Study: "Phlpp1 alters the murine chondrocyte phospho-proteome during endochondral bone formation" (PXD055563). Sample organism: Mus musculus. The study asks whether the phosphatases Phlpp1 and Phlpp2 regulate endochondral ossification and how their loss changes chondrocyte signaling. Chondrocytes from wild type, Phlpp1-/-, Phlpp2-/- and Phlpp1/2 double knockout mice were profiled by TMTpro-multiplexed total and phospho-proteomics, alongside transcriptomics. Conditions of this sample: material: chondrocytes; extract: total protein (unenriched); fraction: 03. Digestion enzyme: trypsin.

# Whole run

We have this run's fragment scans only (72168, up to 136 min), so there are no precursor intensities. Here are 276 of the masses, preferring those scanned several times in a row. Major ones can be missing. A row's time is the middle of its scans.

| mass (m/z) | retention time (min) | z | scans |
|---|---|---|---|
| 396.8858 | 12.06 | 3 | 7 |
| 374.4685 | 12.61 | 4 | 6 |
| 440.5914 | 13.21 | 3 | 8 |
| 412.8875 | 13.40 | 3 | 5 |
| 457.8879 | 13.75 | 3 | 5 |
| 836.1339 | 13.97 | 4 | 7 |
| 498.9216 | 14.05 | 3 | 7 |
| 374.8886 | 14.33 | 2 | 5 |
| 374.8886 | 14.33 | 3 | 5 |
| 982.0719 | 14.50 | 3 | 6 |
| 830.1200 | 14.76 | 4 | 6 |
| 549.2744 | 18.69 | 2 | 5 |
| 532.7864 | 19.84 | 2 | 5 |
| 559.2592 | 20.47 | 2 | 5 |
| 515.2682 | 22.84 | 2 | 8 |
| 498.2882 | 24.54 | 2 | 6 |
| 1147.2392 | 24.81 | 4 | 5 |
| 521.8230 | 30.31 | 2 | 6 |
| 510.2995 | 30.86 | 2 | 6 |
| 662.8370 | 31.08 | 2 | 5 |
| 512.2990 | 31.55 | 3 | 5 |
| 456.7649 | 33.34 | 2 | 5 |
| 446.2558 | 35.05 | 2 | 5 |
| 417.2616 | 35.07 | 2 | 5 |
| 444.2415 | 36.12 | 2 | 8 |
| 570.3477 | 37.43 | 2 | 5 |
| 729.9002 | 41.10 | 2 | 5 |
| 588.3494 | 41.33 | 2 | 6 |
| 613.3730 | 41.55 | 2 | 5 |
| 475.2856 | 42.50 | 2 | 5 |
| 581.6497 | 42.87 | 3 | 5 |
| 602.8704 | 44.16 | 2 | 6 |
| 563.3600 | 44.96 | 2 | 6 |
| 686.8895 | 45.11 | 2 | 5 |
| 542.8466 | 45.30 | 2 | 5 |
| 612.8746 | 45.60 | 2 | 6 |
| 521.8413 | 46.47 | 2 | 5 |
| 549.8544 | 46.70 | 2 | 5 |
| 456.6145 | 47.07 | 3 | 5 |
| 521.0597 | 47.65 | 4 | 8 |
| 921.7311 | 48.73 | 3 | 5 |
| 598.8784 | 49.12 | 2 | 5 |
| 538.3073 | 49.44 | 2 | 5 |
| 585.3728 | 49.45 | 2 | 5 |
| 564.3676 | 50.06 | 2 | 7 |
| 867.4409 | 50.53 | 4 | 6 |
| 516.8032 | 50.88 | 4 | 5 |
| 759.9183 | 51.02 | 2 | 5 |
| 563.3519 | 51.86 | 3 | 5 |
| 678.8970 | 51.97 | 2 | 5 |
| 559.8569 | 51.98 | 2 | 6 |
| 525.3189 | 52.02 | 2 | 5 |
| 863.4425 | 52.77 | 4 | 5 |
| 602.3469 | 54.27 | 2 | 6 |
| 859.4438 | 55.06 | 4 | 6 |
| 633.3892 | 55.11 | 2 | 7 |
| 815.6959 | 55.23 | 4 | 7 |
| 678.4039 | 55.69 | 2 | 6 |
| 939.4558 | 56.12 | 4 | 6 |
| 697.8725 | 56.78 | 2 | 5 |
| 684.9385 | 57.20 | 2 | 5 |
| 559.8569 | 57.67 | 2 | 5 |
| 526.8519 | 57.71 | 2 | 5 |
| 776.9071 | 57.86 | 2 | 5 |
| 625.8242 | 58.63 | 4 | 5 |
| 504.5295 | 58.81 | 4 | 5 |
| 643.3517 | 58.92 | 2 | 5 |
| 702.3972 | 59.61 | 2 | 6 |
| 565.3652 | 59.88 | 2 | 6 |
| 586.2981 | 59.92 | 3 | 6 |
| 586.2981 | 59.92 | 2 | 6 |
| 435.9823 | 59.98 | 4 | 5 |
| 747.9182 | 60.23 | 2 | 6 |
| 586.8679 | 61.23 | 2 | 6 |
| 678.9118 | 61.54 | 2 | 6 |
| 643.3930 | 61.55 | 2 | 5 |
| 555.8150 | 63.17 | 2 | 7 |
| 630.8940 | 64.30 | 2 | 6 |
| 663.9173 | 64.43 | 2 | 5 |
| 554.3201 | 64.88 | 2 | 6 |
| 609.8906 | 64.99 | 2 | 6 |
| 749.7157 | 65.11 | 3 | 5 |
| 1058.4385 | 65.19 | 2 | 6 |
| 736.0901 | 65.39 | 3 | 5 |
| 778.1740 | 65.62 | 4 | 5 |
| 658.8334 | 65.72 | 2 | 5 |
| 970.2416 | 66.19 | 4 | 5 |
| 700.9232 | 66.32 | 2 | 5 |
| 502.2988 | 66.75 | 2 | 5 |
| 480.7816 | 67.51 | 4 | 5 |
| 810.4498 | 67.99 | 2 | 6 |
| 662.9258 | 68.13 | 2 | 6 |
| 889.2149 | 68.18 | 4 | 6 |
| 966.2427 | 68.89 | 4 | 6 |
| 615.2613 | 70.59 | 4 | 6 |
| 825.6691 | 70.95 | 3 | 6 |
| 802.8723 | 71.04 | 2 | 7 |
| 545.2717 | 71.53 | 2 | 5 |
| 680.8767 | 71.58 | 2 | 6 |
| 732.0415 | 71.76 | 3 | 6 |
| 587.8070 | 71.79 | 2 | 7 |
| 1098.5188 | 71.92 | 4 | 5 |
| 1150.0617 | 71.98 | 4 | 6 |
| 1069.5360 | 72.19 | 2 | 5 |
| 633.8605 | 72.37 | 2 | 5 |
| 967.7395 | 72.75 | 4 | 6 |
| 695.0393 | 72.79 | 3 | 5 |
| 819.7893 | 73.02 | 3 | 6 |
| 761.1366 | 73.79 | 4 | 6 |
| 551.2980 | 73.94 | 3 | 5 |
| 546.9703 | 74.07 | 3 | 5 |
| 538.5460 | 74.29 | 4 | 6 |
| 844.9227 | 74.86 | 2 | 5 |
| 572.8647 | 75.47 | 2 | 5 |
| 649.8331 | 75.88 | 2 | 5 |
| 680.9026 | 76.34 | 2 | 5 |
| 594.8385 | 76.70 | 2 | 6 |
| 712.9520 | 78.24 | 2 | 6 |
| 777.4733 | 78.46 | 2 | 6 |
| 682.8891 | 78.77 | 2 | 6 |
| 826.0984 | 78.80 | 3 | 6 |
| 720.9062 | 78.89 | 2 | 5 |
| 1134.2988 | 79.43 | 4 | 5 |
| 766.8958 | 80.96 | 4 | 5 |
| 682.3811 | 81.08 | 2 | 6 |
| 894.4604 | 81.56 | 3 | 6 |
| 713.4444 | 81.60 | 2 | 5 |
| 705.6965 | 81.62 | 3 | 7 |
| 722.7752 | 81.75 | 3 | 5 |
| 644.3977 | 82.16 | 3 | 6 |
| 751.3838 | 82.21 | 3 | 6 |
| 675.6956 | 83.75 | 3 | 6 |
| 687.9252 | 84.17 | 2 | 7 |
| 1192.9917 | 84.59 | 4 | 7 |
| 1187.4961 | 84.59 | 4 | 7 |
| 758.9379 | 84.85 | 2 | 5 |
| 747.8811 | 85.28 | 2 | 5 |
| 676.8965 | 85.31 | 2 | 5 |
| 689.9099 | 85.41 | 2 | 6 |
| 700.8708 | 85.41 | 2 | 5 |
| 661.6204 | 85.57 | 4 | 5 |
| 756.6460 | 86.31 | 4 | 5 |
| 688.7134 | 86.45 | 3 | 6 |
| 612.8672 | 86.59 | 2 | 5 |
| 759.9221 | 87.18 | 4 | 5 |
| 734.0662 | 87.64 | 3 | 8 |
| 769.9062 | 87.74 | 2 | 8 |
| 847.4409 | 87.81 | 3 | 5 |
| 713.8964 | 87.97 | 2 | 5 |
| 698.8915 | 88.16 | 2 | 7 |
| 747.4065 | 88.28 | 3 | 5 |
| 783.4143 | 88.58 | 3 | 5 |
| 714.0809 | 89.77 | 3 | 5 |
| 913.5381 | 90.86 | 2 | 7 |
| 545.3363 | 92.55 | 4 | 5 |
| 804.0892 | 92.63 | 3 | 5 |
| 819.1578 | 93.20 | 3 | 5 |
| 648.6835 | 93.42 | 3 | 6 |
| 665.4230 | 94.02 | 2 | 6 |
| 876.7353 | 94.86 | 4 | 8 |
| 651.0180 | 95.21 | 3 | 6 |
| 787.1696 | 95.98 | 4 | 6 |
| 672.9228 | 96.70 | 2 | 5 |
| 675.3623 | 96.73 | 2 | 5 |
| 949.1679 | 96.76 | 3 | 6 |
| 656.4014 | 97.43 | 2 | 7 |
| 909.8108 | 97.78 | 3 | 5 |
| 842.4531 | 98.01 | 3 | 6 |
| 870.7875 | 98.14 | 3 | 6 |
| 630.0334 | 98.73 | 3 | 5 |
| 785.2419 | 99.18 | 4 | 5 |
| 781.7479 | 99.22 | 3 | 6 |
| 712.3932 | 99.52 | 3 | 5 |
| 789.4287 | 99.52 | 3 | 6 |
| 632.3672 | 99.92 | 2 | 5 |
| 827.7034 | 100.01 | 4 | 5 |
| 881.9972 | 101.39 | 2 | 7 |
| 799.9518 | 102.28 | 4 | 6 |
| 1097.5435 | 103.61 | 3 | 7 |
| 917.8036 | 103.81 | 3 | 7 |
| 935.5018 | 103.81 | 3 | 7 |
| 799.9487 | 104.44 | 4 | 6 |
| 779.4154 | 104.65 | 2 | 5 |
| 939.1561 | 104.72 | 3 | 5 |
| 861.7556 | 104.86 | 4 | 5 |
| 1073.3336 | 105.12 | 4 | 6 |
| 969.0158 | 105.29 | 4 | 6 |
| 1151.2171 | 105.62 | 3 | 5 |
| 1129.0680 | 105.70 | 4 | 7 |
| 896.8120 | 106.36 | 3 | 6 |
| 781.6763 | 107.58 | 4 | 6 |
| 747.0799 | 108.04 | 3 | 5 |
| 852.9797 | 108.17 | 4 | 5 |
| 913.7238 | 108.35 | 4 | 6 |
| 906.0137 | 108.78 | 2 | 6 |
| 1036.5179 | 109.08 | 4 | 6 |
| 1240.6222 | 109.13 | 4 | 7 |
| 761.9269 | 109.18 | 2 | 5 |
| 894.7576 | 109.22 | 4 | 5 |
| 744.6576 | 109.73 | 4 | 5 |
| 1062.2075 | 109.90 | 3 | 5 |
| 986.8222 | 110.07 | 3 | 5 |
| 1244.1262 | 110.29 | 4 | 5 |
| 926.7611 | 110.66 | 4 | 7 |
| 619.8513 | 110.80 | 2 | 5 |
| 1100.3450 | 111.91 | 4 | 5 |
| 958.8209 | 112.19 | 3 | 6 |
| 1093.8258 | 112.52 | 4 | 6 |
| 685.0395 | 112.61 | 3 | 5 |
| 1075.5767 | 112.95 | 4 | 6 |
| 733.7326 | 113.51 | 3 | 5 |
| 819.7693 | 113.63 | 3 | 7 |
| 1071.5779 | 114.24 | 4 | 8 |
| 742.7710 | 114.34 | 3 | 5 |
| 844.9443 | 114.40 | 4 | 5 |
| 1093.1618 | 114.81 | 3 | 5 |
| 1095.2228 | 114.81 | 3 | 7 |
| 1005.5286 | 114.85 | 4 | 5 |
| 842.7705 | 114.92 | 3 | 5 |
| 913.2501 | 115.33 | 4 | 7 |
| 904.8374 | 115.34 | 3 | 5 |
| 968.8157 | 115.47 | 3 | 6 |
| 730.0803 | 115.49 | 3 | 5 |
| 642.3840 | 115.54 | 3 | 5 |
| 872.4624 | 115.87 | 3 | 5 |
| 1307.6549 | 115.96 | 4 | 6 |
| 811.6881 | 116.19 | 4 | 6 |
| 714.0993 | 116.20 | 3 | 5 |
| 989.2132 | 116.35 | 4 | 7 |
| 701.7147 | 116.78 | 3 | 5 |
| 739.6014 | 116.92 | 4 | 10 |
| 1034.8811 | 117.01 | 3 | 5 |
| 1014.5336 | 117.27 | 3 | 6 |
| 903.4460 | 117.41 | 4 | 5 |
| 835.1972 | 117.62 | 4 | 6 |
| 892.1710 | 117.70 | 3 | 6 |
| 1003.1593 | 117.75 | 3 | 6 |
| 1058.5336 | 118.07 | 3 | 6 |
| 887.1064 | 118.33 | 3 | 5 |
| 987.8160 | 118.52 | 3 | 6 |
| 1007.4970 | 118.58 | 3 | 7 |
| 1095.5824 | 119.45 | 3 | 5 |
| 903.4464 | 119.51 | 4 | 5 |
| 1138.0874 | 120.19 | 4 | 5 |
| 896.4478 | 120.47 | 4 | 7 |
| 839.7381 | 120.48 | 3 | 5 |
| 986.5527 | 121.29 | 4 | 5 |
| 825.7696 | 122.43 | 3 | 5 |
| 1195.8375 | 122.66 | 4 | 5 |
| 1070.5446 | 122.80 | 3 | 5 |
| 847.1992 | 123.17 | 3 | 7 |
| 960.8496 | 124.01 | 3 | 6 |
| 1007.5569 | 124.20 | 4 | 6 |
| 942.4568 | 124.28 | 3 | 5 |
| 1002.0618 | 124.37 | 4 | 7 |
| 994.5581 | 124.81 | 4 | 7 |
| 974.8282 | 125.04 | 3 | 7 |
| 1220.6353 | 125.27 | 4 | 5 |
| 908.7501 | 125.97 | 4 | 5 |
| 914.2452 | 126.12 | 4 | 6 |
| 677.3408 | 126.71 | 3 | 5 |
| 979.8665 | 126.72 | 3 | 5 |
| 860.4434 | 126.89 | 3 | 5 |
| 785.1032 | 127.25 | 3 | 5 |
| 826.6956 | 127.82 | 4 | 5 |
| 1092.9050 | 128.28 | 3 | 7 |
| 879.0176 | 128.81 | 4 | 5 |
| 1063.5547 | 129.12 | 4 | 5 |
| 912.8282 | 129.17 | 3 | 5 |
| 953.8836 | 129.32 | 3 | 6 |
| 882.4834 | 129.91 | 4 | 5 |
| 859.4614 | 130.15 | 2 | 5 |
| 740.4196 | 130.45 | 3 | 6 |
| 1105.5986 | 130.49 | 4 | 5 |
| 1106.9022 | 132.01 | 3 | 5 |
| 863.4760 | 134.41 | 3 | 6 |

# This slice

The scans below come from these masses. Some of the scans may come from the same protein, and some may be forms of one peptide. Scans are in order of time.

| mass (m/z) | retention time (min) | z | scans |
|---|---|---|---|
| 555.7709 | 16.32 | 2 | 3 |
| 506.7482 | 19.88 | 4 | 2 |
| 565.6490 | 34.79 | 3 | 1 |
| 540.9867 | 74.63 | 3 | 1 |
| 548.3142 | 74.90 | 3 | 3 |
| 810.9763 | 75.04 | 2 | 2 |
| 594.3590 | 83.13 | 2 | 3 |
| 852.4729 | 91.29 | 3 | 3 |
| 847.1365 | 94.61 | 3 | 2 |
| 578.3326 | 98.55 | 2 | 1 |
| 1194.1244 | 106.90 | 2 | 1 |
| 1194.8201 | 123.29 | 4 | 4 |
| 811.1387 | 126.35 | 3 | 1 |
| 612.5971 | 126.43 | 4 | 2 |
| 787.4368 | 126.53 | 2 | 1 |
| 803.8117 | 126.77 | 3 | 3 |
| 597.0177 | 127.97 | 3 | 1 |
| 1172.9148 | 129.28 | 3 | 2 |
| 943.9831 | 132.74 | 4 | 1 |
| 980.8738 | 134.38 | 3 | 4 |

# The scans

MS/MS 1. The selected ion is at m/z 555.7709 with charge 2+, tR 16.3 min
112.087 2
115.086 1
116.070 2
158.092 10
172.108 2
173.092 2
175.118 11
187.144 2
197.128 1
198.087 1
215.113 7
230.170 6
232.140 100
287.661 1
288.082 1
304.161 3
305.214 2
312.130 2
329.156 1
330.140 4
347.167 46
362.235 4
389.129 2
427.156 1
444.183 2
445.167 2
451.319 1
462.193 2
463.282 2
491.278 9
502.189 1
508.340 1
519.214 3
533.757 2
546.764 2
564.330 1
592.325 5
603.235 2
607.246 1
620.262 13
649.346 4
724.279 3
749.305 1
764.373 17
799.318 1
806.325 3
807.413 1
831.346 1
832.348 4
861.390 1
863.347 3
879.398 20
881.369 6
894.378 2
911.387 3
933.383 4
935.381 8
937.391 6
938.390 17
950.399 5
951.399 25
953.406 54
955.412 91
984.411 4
Marked peaks:
175.118 y1
232.140 y2
347.167 y3
462.193 y4
519.214 y5
620.262 y6
749.305 y7
362.235 b1
491.278 b2
592.325 b3
649.346 b4
764.373 b5
879.398 b6
158.092 y1-NH3
215.113 y2-NH3
329.156 y3-H2O
330.140 y3-NH3
444.183 y4-H2O
445.167 y4-NH3
502.189 y5-NH3
603.235 y6-NH3
861.390 b6-H2O
463.282 a2
564.330 a3
546.764 p-H2O++
288.082 internal-GDD
389.129 internal-TGDD
112.087 imm(R-NH3)
305.214 whole tag
Proposed peptide: [TMTpro]-GETGDDGR
Assignment confidence: confident
Other possibilities: none

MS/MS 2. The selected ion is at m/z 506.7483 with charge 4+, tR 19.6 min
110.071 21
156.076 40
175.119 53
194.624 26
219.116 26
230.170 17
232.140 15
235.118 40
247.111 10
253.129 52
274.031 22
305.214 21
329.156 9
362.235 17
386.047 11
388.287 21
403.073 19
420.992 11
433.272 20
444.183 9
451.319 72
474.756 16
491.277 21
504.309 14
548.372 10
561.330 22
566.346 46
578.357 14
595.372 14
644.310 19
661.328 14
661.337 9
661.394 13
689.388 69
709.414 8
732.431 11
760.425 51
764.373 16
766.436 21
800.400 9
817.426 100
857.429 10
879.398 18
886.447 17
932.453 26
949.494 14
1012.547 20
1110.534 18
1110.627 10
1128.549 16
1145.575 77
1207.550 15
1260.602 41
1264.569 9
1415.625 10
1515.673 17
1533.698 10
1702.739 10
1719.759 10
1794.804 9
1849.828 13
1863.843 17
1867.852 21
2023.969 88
Against scan 1, this peptide measures about 913.44 Da heavier. Shared peaks include scan 1's b1, b2, b5, b6 and y1. Shifted by that mass: that scan's y2 to 1145.575 (y11 here), y3 to 1260.602 (y12 here), y6 to 1533.698 (y15 here).
Marked peaks:
175.119 y1
194.624 y3++
661.337 y6
817.426 y8
932.453 y9
1145.575 y11
1260.602 y12
1533.698 y15
362.235 b1
491.277 b2
764.373 b5
879.398 b6
1207.550 b9
1264.569 b10
644.310 y6-NH3
800.400 y8-NH3
1128.549 y11-NH3
1415.625 y14-NH3
1515.673 y15-H2O
2023.969 p
329.156 internal-DGR
444.183 internal-DDGR
305.214 whole tag
Proposed peptide: [TMTpro]-GETGDDGRDGVGSEGRR
Assignment confidence: confident
Other possibilities: none

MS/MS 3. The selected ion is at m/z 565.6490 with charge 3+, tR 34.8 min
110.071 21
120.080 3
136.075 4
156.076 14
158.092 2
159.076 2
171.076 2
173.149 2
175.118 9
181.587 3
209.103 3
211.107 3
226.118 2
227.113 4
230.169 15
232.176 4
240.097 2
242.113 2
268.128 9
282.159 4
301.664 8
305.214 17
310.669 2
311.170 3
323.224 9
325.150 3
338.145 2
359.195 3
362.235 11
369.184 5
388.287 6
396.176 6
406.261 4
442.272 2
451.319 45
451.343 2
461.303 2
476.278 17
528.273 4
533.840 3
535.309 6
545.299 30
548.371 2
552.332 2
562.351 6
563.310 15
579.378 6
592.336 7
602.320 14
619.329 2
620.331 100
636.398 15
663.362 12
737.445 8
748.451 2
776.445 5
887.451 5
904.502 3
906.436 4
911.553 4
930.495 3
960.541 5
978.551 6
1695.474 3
Marked peaks:
451.319 y1
579.378 y2
636.398 y3
737.445 y4
978.551 y7
362.235 b1
476.278 b2
563.310 b3
620.331 b4
887.451 b7
562.351 y2-NH3
960.541 y7-H2O
545.299 b3-H2O
602.320 b4-H2O
592.336 a4
159.076 internal-TG
171.076 internal-P[Oxidation]G
211.107 internal-PP[Oxidation]
242.113 internal-SGP
268.128 internal-GPP[Oxidation]
325.150 internal-GPP[Oxidation]G
305.214 whole tag
Proposed peptide: [TMTpro]-GNSGPP[Oxidation]GATGQK[TMTpro]
Assignment confidence: likely
Other possibilities: none

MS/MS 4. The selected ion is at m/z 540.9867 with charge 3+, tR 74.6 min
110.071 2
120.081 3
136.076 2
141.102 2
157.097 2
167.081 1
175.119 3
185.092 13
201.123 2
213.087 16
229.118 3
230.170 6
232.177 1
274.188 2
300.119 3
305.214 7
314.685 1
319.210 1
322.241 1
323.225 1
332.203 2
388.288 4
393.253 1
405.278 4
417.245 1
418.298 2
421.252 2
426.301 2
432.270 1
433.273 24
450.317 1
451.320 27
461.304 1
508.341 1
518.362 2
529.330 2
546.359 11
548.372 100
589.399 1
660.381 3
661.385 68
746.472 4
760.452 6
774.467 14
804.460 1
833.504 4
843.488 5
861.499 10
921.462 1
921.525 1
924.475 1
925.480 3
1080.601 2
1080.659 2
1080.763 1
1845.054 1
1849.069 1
Marked peaks:
451.320 y1
548.372 y2
332.203 y3++
760.452 y4
433.273 b1
546.359 b2
661.385 b3
774.467 b4
861.499 b5
529.330 b2-NH3
843.488 b5-H2O
405.278 a1
518.362 a2
746.472 a4
833.504 a5
157.097 internal-SP-CO
167.081 internal-SP-H2O
185.092 internal-SP
201.123 internal-LS
213.087 internal-PD
229.118 internal-LD
300.119 internal-SPD
305.214 whole tag
Proposed peptide: [TMTpro]-QLDLSPDPK[TMTpro]
Assignment confidence: confident
Other possibilities: none

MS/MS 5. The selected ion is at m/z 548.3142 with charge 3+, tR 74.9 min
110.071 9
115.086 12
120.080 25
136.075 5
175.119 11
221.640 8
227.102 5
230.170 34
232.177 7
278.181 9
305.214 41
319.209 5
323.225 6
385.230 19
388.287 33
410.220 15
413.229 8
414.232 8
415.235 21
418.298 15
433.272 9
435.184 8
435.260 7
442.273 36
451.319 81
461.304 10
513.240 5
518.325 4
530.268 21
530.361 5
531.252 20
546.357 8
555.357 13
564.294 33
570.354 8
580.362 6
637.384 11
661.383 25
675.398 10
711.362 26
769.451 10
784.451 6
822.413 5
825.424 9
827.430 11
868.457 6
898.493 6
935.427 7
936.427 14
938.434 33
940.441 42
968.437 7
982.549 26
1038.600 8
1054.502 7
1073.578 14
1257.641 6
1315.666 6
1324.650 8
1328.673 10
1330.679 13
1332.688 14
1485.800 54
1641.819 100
Marked peaks: -
Proposed peptide: unknown

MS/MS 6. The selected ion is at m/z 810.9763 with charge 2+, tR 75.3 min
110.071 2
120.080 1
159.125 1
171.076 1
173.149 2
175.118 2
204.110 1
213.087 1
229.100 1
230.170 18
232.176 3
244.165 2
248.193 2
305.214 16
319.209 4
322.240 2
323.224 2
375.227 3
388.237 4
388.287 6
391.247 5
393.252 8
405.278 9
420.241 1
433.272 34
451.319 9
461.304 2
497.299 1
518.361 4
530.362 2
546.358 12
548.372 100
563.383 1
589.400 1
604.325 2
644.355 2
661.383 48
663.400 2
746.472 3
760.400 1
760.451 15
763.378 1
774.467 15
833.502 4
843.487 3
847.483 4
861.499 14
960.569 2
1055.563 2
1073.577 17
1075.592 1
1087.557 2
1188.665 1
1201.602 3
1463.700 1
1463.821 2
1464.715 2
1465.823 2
Same neutral mass as scan 4, in a different charge state. The peaks in common include scan 4's b1, b2, b3, b4, b5, y1, y2 and y4.
Marked peaks:
451.319 y1
548.372 y2
663.400 y3
760.451 y4
847.483 y5
960.569 y6
1075.592 y7
433.272 b1
546.358 b2
661.383 b3
774.467 b4
861.499 b5
1073.577 b7
530.362 y2-H2O
644.355 b3-NH3
843.487 b5-H2O
1055.563 b7-H2O
405.278 a1
518.361 a2
746.472 a4
833.502 a5
213.087 internal-PD
305.214 whole tag
Proposed peptide: [TMTpro]-QLDLSPDPK[TMTpro]
Assignment confidence: confident
Other possibilities: none

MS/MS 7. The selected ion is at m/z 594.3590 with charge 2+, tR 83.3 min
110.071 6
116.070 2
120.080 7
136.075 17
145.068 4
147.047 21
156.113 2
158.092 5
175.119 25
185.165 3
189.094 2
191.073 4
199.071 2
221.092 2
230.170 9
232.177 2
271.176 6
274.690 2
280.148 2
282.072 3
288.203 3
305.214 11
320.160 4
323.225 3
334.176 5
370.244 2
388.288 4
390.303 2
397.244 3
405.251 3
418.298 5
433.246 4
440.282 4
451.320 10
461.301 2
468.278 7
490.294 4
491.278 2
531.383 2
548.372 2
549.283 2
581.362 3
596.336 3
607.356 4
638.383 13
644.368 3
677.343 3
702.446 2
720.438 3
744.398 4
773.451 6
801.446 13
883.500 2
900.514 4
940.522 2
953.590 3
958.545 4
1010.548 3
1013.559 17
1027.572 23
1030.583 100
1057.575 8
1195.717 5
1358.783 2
Marked peaks:
175.119 y1
288.203 y2
607.356 y5
720.438 y6
468.278 b1
581.362 b2
638.383 b3
801.446 b4
900.514 b5
158.092 y1-NH3
271.176 y2-NH3
370.244 y3-NH3
440.282 a1
773.451 a4
320.160 internal-GYV
334.176 internal-IGY
433.246 internal-IGYV
136.075 imm(Y)
305.214 whole tag
Proposed peptide: [TMTpro]-YIGYVIR
Assignment confidence: confident
Other possibilities: none

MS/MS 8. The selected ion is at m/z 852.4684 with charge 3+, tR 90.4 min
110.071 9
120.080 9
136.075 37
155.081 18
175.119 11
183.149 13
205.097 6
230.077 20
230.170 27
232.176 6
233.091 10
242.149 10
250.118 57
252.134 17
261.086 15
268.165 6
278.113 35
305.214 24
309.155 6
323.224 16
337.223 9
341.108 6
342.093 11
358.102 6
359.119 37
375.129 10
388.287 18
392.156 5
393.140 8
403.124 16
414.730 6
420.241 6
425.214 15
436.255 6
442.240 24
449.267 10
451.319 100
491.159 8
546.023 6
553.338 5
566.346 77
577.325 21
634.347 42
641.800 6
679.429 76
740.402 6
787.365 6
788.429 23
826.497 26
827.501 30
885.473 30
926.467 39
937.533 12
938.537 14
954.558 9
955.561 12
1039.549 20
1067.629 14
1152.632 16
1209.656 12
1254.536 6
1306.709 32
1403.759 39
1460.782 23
Marked peaks:
175.119 y1
442.240 y4
740.402 y7
926.467 y9
1039.549 y10
1209.656 y12
1306.709 y13
1460.782 y15
449.267 b2
577.325 b3
634.347 b4
885.473 b7
1152.632 b10
1403.759 b13
425.214 y4-NH3
252.134 internal-GPP
268.165 internal-GPI
309.155 internal-GPPG
305.214 whole tag
Proposed peptide: [TMTpro]-GSQGPPGPIGPPGLIGEQGIP[Oxidation]GPR
Assignment confidence: likely
Other possibilities: none

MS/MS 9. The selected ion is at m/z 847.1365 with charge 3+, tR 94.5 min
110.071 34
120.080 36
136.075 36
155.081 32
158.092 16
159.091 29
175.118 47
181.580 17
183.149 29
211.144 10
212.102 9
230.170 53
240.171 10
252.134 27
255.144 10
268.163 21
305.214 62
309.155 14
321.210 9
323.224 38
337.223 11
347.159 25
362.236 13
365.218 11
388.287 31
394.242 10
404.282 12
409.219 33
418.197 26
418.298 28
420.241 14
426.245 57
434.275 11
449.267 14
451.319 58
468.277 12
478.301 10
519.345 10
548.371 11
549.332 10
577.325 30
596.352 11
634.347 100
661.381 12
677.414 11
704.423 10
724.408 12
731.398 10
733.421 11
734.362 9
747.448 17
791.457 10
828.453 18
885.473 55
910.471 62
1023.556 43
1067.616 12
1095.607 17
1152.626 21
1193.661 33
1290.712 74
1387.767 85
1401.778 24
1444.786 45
Marked peaks:
175.118 y1
426.245 y4
596.352 y6
724.408 y7
910.471 y9
1023.556 y10
1193.661 y12
1290.712 y13
1387.767 y14
1444.786 y15
362.236 b1
449.267 b2
577.325 b3
634.347 b4
731.398 b5
828.453 b6
885.473 b7
1095.607 b9
1152.626 b10
158.092 y1-NH3
255.144 y2-NH3
409.219 y4-NH3
549.332 a3
1067.616 a9
155.081 internal-GP
183.149 internal-PI-CO
211.144 internal-PI
252.134 internal-GPP
268.163 internal-GPI
309.155 internal-GPPG
365.218 internal-PGPI
478.301 internal-PPGLI
305.214 whole tag
Proposed peptide: [TMTpro]-GSQGPPGPIGPPGLIGEQGIPGPR
Assignment confidence: confident
Other possibilities: none

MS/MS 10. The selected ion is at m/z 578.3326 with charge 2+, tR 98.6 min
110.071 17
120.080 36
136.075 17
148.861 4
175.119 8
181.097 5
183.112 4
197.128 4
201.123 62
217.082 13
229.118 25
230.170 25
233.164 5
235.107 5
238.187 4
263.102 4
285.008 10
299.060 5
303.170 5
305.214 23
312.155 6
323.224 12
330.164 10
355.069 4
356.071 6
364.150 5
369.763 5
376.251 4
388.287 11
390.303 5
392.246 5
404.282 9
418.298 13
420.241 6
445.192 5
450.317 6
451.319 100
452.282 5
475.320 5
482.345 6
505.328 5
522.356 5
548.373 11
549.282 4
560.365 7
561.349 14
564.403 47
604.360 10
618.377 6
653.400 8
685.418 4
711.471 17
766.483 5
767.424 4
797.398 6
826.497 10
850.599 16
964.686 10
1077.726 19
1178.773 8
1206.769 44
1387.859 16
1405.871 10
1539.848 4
Marked peaks:
451.319 y1
564.403 y2
711.471 y3
826.497 y4
229.118 b2
330.164 b3
445.192 b4
312.155 b3-H2O
201.123 a2
364.150 internal-TDF
120.080 imm(F)
305.214 whole tag
Proposed peptide: DLTDFLK[TMTpro]
Assignment confidence: probable
Other possibilities: none

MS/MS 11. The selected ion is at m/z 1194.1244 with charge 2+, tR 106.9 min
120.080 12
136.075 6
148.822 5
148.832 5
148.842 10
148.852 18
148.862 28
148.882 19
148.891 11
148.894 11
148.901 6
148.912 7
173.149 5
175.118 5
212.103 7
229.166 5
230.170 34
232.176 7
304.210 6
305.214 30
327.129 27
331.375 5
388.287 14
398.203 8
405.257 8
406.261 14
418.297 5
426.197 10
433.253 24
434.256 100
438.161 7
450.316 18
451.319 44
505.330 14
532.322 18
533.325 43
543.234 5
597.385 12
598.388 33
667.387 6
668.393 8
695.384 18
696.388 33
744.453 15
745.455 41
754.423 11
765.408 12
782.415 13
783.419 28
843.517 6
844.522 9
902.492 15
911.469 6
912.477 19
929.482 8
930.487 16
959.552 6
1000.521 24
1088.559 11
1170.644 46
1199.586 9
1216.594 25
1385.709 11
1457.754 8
Marked peaks:
451.319 y1
598.388 y2
745.455 y3
844.522 y4
959.552 y5
1170.644 y7
1457.754 y10
434.256 b1
533.325 b2
696.388 b3
783.419 b4
930.487 b5
1088.559 b7
765.408 b4-H2O
912.477 b5-H2O
1199.586 b8-H2O
406.261 a1
505.330 a2
668.393 a3
902.492 a5
212.103 internal-PN
327.129 internal-PND
426.197 internal-PNDV
120.080 imm(F)
136.075 imm(Y)
305.214 whole tag
Proposed peptide: [TMTpro]-EVYSFASEPNDVFFK[TMTpro]
Assignment confidence: confident
Other possibilities: none

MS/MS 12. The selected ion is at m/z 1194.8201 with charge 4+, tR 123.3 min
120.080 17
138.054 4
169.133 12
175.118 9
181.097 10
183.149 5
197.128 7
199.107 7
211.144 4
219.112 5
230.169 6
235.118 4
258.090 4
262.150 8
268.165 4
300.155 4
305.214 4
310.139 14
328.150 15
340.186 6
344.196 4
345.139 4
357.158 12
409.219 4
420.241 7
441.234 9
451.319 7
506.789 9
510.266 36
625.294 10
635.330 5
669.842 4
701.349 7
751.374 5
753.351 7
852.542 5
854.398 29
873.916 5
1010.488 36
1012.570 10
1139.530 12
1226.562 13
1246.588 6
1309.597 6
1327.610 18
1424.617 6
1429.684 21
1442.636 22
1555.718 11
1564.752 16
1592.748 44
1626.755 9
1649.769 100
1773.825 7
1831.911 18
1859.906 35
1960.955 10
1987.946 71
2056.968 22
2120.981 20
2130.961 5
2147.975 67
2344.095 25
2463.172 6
Marked peaks:
175.118 y1
262.150 y2
409.219 y3
510.266 y4
625.294 y5
753.351 y6
854.398 y7
1010.488 y9
1139.530 y10
1226.562 y11
1327.610 y12
1442.636 y13
1555.718 y14
1626.755 y15
1773.825 y16
420.241 b1
852.542 b2
1012.570 b3
506.789 b3++
635.330 b5++
1429.684 b6
1592.748 b7
1649.769 b8
873.916 b9++
1859.906 b10
1246.588 b15++
1309.597 y12-H2O
1424.617 y13-H2O
2130.961 b12-H2O
1564.752 a7
1831.911 a10
169.133 internal-PV-CO
181.097 internal-PT-H2O
183.149 internal-PL-CO
197.128 internal-PV
199.107 internal-PT
211.144 internal-PL
219.112 internal-AF
258.090 internal-C[Carbamidomethyl]P
268.165 internal-GPL
300.155 internal-ALD
310.139 internal-PTE-H2O
328.150 internal-PTE
340.186 internal-PLE
344.196 internal-PVF
345.139 internal-TQD
357.158 internal-C[Carbamidomethyl]PV
441.234 internal-PTEL
120.080 imm(F)
305.214 whole tag
Proposed peptide: [TMTpro]-DK[TMTpro]C[Carbamidomethyl]PC[Carbamidomethyl]C[Carbamidomethyl]YGPLEC[Carbamidomethyl]PVFPTELAFALDTSEGVTQDTFSR
Assignment confidence: confident
Other possibilities: none

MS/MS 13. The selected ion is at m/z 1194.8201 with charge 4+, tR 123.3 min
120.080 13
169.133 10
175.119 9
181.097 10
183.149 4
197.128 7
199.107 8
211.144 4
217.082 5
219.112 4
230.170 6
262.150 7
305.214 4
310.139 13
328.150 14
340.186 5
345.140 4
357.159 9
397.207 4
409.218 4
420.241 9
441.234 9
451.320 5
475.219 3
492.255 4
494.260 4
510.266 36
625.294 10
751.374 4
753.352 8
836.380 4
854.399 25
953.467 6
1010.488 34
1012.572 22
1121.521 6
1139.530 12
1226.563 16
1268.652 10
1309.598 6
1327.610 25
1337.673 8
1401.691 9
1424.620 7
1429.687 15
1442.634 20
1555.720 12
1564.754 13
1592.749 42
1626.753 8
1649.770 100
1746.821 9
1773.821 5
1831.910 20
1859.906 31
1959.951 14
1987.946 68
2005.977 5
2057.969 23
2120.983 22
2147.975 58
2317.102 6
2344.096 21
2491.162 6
Same precursor as scan 12 and at about the same time. The peaks in common include scan 12's y9, y10, y11, y12, y13, y14, y15 and y16.
Marked peaks:
175.119 y1
262.150 y2
409.218 y3
510.266 y4
625.294 y5
753.352 y6
854.399 y7
953.467 y8
1010.488 y9
1139.530 y10
1226.563 y11
1327.610 y12
1442.634 y13
1555.720 y14
1626.753 y15
1773.821 y16
420.241 b1
1012.572 b3
1429.687 b6
1592.749 b7
1649.770 b8
1746.821 b9
1859.906 b10
492.255 y4-H2O
836.380 y7-H2O
1121.521 y10-H2O
1309.598 y12-H2O
1424.620 y13-H2O
1401.691 a6
1564.754 a7
1831.910 a10
169.133 internal-PV-CO
181.097 internal-PT-H2O
183.149 internal-PL-CO
197.128 internal-PV
199.107 internal-PT
211.144 internal-PL
217.082 internal-DT
219.112 internal-AF
310.139 internal-PTE-H2O
328.150 internal-PTE
340.186 internal-PLE
345.140 internal-TQD
357.159 internal-C[Carbamidomethyl]PV
397.207 internal-GPLE
441.234 internal-PTEL
475.219 internal-FPTE
120.080 imm(F)
305.214 whole tag
Proposed peptide: [TMTpro]-DK[TMTpro]C[Carbamidomethyl]PC[Carbamidomethyl]C[Carbamidomethyl]YGPLEC[Carbamidomethyl]PVFPTELAFALDTSEGVTQDTFSR
Assignment confidence: confident
Other possibilities: none

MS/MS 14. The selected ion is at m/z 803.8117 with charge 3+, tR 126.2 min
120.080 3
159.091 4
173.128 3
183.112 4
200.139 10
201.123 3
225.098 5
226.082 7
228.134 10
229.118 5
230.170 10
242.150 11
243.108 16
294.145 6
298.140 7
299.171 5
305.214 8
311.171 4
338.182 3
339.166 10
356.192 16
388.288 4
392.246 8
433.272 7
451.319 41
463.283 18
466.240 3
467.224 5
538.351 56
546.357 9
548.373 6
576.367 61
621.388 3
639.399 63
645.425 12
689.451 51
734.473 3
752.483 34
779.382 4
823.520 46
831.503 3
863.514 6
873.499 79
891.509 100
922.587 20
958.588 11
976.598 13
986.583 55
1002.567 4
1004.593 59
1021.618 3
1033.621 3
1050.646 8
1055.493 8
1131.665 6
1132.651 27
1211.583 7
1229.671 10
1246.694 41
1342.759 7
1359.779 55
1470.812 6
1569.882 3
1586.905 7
Marked peaks:
451.319 y1
538.351 y2
639.399 y3
752.483 y4
823.520 y5
922.587 y6
1050.646 y7
392.246 b1
463.283 b2
576.367 b3
689.451 b4
891.509 b6
1004.593 b7
1132.651 b8
1246.694 b9
1359.779 b10
1586.905 b12
621.388 y3-H2O
734.473 y4-H2O
1033.621 y7-NH3
873.499 b6-H2O
986.583 b7-H2O
1229.671 b9-NH3
1342.759 b10-NH3
1470.812 b11-NH3
1569.882 b12-NH3
548.373 a3
863.514 a6
976.598 a7
173.128 internal-SI-CO
183.112 internal-SI-H2O
200.139 internal-NL-CO
201.123 internal-SI
228.134 internal-NL
229.118 internal-LD
242.150 internal-IQ
243.108 internal-QN
299.171 internal-QVA
356.192 internal-IQN
305.214 whole tag
Proposed peptide: [TMTpro]-SALLDSIQNLQVALTSK[TMTpro]
Assignment confidence: confident
Other possibilities: none
Apparently also in the isolation window: [TMTpro]-QIVWNGPVGVFEWEAFAR/3 at m/z 803.76, with b2 546.357, b3 645.425, y6 779.382, b4 831.503, b6 1002.567, y8 1055.493, y10 1211.583

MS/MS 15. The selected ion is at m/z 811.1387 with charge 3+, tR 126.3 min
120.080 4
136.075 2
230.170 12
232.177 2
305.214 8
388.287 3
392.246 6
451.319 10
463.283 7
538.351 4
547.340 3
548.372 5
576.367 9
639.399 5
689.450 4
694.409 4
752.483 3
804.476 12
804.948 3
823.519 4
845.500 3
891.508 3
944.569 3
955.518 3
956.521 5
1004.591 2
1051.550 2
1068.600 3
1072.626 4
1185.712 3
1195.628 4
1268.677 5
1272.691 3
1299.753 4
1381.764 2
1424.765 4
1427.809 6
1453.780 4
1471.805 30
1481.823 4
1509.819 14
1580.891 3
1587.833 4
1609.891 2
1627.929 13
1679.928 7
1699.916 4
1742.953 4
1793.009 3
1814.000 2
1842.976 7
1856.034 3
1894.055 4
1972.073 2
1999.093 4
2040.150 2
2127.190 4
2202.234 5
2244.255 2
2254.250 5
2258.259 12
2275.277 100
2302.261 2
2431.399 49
Marked peaks: -
Proposed peptide: unassigned

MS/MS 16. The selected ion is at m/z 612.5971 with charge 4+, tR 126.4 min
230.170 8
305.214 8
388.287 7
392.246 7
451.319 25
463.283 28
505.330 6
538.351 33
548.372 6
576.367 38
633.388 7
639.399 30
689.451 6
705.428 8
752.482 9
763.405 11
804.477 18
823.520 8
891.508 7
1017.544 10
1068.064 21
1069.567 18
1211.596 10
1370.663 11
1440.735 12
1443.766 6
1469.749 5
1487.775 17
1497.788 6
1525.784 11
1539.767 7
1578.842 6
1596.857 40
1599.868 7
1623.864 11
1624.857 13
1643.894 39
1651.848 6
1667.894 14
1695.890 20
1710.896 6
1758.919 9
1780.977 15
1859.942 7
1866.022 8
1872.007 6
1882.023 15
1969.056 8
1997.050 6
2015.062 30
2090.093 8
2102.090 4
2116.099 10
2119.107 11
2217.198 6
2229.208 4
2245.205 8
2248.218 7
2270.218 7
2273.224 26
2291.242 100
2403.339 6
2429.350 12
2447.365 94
Marked peaks: -
Proposed peptide: none found

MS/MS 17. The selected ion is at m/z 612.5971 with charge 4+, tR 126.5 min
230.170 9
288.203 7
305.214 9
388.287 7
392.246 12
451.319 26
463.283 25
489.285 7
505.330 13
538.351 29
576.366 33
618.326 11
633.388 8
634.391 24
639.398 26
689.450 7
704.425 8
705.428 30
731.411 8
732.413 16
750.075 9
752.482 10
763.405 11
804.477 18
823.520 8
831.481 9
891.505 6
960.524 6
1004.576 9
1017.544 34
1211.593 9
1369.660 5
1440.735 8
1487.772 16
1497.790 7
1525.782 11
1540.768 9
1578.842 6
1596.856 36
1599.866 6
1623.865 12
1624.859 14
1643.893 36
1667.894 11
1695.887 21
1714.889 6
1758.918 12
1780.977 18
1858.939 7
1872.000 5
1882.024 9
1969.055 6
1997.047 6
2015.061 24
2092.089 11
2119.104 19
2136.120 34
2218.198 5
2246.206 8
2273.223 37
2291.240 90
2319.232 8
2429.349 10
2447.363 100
Marked peaks: -
Proposed peptide: no confident match

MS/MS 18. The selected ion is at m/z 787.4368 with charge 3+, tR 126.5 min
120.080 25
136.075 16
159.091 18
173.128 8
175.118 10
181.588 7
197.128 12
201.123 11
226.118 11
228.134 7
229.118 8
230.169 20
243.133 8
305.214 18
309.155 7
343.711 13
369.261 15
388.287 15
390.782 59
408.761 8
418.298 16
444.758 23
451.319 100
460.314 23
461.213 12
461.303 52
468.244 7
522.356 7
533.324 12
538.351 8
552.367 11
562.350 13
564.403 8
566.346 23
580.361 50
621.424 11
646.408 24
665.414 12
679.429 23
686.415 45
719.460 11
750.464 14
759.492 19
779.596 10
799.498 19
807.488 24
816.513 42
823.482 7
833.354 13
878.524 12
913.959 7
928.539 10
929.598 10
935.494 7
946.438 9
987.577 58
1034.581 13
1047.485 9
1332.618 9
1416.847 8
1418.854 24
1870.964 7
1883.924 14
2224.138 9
Marked peaks:
175.118 y1
833.354 y7
946.438 y8
1047.485 y9
1332.618 y12
533.324 b2
646.408 b3
759.492 b4
816.513 b5
929.598 b6
305.214 whole tag
Proposed peptide: [TMTpro]-EVLLGIVGDLTIAESNC[Carbamidomethyl]PR
Assignment confidence: probable
Other possibilities: none

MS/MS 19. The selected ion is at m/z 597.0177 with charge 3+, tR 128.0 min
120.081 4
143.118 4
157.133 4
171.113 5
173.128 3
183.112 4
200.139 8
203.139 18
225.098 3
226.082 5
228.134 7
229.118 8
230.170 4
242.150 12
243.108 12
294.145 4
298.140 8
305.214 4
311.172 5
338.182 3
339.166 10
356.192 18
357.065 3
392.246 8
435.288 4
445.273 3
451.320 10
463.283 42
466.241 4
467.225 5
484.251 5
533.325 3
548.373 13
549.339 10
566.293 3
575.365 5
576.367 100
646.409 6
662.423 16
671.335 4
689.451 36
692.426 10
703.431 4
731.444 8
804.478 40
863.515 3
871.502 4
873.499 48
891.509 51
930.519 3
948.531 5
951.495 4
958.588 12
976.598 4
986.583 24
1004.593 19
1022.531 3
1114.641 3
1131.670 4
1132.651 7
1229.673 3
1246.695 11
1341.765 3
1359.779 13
Relative to scan 14, the neutral mass is about 620.38 Da lighter. Shared peaks include that scan's b2, b3, b4, b6, b7, b8, b9 and b10. Shifted by that mass: scan 14's y5 to 203.139 (y2 here).
Marked peaks:
203.139 y2
392.246 b1
463.283 b2
576.367 b3
689.451 b4
804.478 b5
891.509 b6
1004.593 b7
1132.651 b8
1246.695 b9
1359.779 b10
445.273 b2-H2O
873.499 b6-H2O
986.583 b7-H2O
1114.641 b8-H2O
1229.673 b9-NH3
1341.765 b10-H2O
435.288 a2
548.373 a3
863.515 a6
976.598 a7
143.118 internal-VA-CO
171.113 internal-VA
200.139 internal-NL-CO
228.134 internal-NL
229.118 internal-LD
242.150 internal-IQ
243.108 internal-QN
356.192 internal-IQN
484.251 internal-QNLQ
305.214 whole tag
Proposed peptide: [TMTpro]-SALLDSIQNLQVAL
Assignment confidence: confident
Other possibilities: none

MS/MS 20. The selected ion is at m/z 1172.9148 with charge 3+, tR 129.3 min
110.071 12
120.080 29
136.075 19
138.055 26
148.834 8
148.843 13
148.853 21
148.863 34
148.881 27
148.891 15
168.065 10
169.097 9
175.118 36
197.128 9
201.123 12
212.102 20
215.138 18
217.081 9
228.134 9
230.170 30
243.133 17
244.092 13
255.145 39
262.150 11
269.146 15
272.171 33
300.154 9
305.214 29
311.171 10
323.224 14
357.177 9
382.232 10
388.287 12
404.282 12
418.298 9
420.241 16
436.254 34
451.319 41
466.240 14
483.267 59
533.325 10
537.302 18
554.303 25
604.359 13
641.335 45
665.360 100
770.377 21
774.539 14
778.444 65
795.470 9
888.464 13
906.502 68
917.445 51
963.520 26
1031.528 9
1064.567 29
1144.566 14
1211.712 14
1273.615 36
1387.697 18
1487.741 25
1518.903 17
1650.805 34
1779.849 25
Marked peaks:
175.118 y1
272.171 y2
483.267 y4
554.303 y5
641.335 y6
770.377 y7
917.445 y8
1144.566 y10
1273.615 y11
1487.741 y13
1650.805 y14
1779.849 y15
436.254 b1
537.302 b2
665.360 b3
778.444 b4
906.502 b5
963.520 b6
1064.567 b7
255.145 y2-NH3
466.240 y4-NH3
169.097 internal-AP
197.128 internal-TI-H2O
212.102 internal-PN
215.138 internal-TI
217.081 internal-ES
228.134 internal-NI
243.133 internal-IE
244.092 internal-EN
300.154 internal-N[Deamidated]AI
357.177 internal-IEN
120.080 imm(F)
136.075 imm(Y)
305.214 whole tag
Proposed peptide: [TMTpro]-MTQLQGTM[Oxidation]GLGN[Deamidated]AIEYTIENIFESAPNPR
Assignment confidence: probable
Other possibilities: none

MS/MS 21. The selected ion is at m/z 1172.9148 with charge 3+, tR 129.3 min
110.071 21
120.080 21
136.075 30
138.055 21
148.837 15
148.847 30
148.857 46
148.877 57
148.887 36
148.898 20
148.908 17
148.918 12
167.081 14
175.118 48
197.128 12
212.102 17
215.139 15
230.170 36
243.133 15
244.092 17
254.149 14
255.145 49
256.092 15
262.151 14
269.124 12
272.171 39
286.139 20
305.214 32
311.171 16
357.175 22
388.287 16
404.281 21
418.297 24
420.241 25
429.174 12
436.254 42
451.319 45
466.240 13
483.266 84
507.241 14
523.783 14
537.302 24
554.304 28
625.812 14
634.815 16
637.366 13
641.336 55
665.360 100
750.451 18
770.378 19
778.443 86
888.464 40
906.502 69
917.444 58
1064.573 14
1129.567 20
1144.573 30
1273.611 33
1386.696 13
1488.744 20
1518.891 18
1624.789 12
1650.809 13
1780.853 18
Same precursor as scan 20 and at about the same time. Recurring here: scan 20's y4, y5, y6, y7, y8, y10, y11 and y14.
Marked peaks:
175.118 y1
272.171 y2
483.266 y4
554.304 y5
641.336 y6
770.378 y7
917.444 y8
1144.573 y10
1273.611 y11
1386.696 y12
1650.809 y14
436.254 b1
537.302 b2
665.360 b3
778.443 b4
906.502 b5
1064.573 b7
1624.789 b13
255.145 y2-NH3
466.240 y4-NH3
637.366 a3
750.451 a4
197.128 internal-TI-H2O
212.102 internal-PN
215.139 internal-TI
243.133 internal-IE
244.092 internal-EN
286.139 internal-LGN[Deamidated]
357.175 internal-IEN
507.241 internal-IEYT
120.080 imm(F)
136.075 imm(Y)
305.214 whole tag
Proposed peptide: [TMTpro]-MTQLQGTM[Oxidation]GLGN[Deamidated]AIEYTIENIFESAPNPR
Assignment confidence: probable
Other possibilities: none

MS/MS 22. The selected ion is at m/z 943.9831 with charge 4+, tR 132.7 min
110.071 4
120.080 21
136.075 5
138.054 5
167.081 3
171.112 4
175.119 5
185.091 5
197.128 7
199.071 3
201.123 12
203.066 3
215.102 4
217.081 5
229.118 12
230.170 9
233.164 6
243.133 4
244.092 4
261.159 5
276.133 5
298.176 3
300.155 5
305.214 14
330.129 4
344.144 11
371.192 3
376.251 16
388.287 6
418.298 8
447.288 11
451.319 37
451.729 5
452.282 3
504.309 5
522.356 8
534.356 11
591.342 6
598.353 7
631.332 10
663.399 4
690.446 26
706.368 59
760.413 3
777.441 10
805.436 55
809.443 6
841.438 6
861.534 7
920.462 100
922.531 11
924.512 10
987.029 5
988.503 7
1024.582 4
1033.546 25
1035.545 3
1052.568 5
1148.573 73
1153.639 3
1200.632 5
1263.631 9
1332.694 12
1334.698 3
Marked peaks:
451.319 y1
598.353 y2
841.438 y4
988.503 y5
1263.631 y7
376.251 b1
447.288 b2
504.309 b3
591.342 b4
706.368 b5
805.436 b6
920.462 b7
1033.546 b8
1148.573 b9
1332.694 b11
534.356 y2-CH4SO
663.399 y3-CH4SO
924.512 y5-CH4SO
1052.568 y6-CH4SO
777.441 a6
199.071 internal-SE-H2O
201.123 internal-DI-CO
203.066 internal-SD
215.102 internal-DV
217.081 internal-SE
229.118 internal-DI
233.164 internal-FI-CO
244.092 internal-NE
261.159 internal-FI
276.133 internal-FQ
300.155 internal-DLA
330.129 internal-DVD
344.144 internal-DID
120.080 imm(F)
305.214 whole tag
Proposed peptide: [TMTpro]-AAGSDVDIDLAFILDSSEATTLFQFNEM[Oxidation]K[TMTpro]
Assignment confidence: confident
Other possibilities: none

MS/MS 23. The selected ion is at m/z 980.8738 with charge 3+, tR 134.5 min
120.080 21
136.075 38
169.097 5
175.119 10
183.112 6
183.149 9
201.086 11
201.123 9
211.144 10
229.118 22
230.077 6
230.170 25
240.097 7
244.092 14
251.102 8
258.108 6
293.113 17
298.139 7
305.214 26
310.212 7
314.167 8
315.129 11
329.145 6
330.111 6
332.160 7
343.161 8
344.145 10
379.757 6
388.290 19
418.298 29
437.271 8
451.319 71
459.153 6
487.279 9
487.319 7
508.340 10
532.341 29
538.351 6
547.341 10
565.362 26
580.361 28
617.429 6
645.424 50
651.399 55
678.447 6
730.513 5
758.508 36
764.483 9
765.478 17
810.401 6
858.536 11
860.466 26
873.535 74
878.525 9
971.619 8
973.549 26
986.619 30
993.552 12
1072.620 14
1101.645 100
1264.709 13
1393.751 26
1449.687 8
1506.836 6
Marked peaks:
451.319 y1
580.361 y2
651.399 y3
764.483 y4
878.525 y5
993.552 y6
418.298 b1
532.341 b2
645.424 b3
758.508 b4
873.535 b5
986.619 b6
1101.645 b7
1264.709 b8
1393.751 b9
1506.836 b10
617.429 a3
730.513 a4
201.086 internal-AE
201.123 internal-LD-CO
229.118 internal-LD
230.077 internal-DN
240.097 internal-EQ-H2O
258.108 internal-EQ
293.113 internal-YE
329.145 internal-AEQ
343.161 internal-LDN
344.145 internal-DLD
136.075 imm(Y)
305.214 whole tag
Proposed peptide: [TMTpro]-LNLLDLDYELAEQLDNIAEK[TMTpro]
Assignment confidence: confident
Other possibilities: none

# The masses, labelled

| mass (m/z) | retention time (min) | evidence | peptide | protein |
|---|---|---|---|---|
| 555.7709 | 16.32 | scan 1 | [TMTpro]-GETGDDGR | Col6a3 |
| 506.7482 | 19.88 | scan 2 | [TMTpro]-GETGDDGRDGVGSEGRR | Col6a3 |
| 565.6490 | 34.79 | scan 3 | [TMTpro]-GNSGPP[Oxidation]GATGQK[TMTpro] (uncertain) | Col6a3, if the peptide is right |
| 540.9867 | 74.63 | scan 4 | [TMTpro]-QLDLSPDPK[TMTpro] | Col6a3 |
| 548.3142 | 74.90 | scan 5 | unassigned | - |
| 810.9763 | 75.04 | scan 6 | [TMTpro]-QLDLSPDPK[TMTpro] | Col6a3 |
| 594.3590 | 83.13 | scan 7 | [TMTpro]-YIGYVIR | Col6a3 |
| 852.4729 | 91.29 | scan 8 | [TMTpro]-GSQGPPGPIGPPGLIGEQGIP[Oxidation]GPR (uncertain) | Col6a3, if the peptide is right |
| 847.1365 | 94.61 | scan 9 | [TMTpro]-GSQGPPGPIGPPGLIGEQGIPGPR | Col6a3 |
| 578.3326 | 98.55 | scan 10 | DLTDFLK[TMTpro] | Col6a3 |
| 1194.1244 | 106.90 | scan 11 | [TMTpro]-EVYSFASEPNDVFFK[TMTpro] | Col6a3 |
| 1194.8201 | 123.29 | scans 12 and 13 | [TMTpro]-DK[TMTpro]C[Carbamidomethyl]PC[Carbamidomethyl]C[Carbamidomethyl]YGPLEC[Carbamidomethyl]PVFPTELAFALDTSEGVTQDTFSR | Col6a3 |
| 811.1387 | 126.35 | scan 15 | unassigned | - |
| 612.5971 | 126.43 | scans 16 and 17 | unassigned | - |
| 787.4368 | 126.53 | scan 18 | [TMTpro]-EVLLGIVGDLTIAESNC[Carbamidomethyl]PR | Col6a3 |
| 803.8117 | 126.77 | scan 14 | [TMTpro]-SALLDSIQNLQVALTSK[TMTpro] | Col6a3 |
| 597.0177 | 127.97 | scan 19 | [TMTpro]-SALLDSIQNLQVAL | Col6a3 |
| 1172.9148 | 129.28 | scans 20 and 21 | [TMTpro]-MTQLQGTM[Oxidation]GLGN[Deamidated]AIEYTIENIFESAPNPR | Col6a3 |
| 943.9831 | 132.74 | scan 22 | [TMTpro]-AAGSDVDIDLAFILDSSEATTLFQFNEM[Oxidation]K[TMTpro] | Col6a3 |
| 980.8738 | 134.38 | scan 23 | [TMTpro]-LNLLDLDYELAEQLDNIAEK[TMTpro] | Col6a3 |

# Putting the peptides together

- Scans 1, 2, 4, 6, 7, 9, 10, 11, 12, 13, 14, 18, 19, 20, 21, 22 and 23: 14 peptides of Collagen alpha-3(VI) chain (Col6a3, E9PWQ3). These scans cover residues 2005-2024, 2225-2248, 2288-2304, 2382-2417, 2420-2438, 2464-2480, 2570-2576, 2608-2636, 2638-2653, 2703-2731 and 2779-2793 of its 3284 residues. Scans 3 and 8 may belong here too.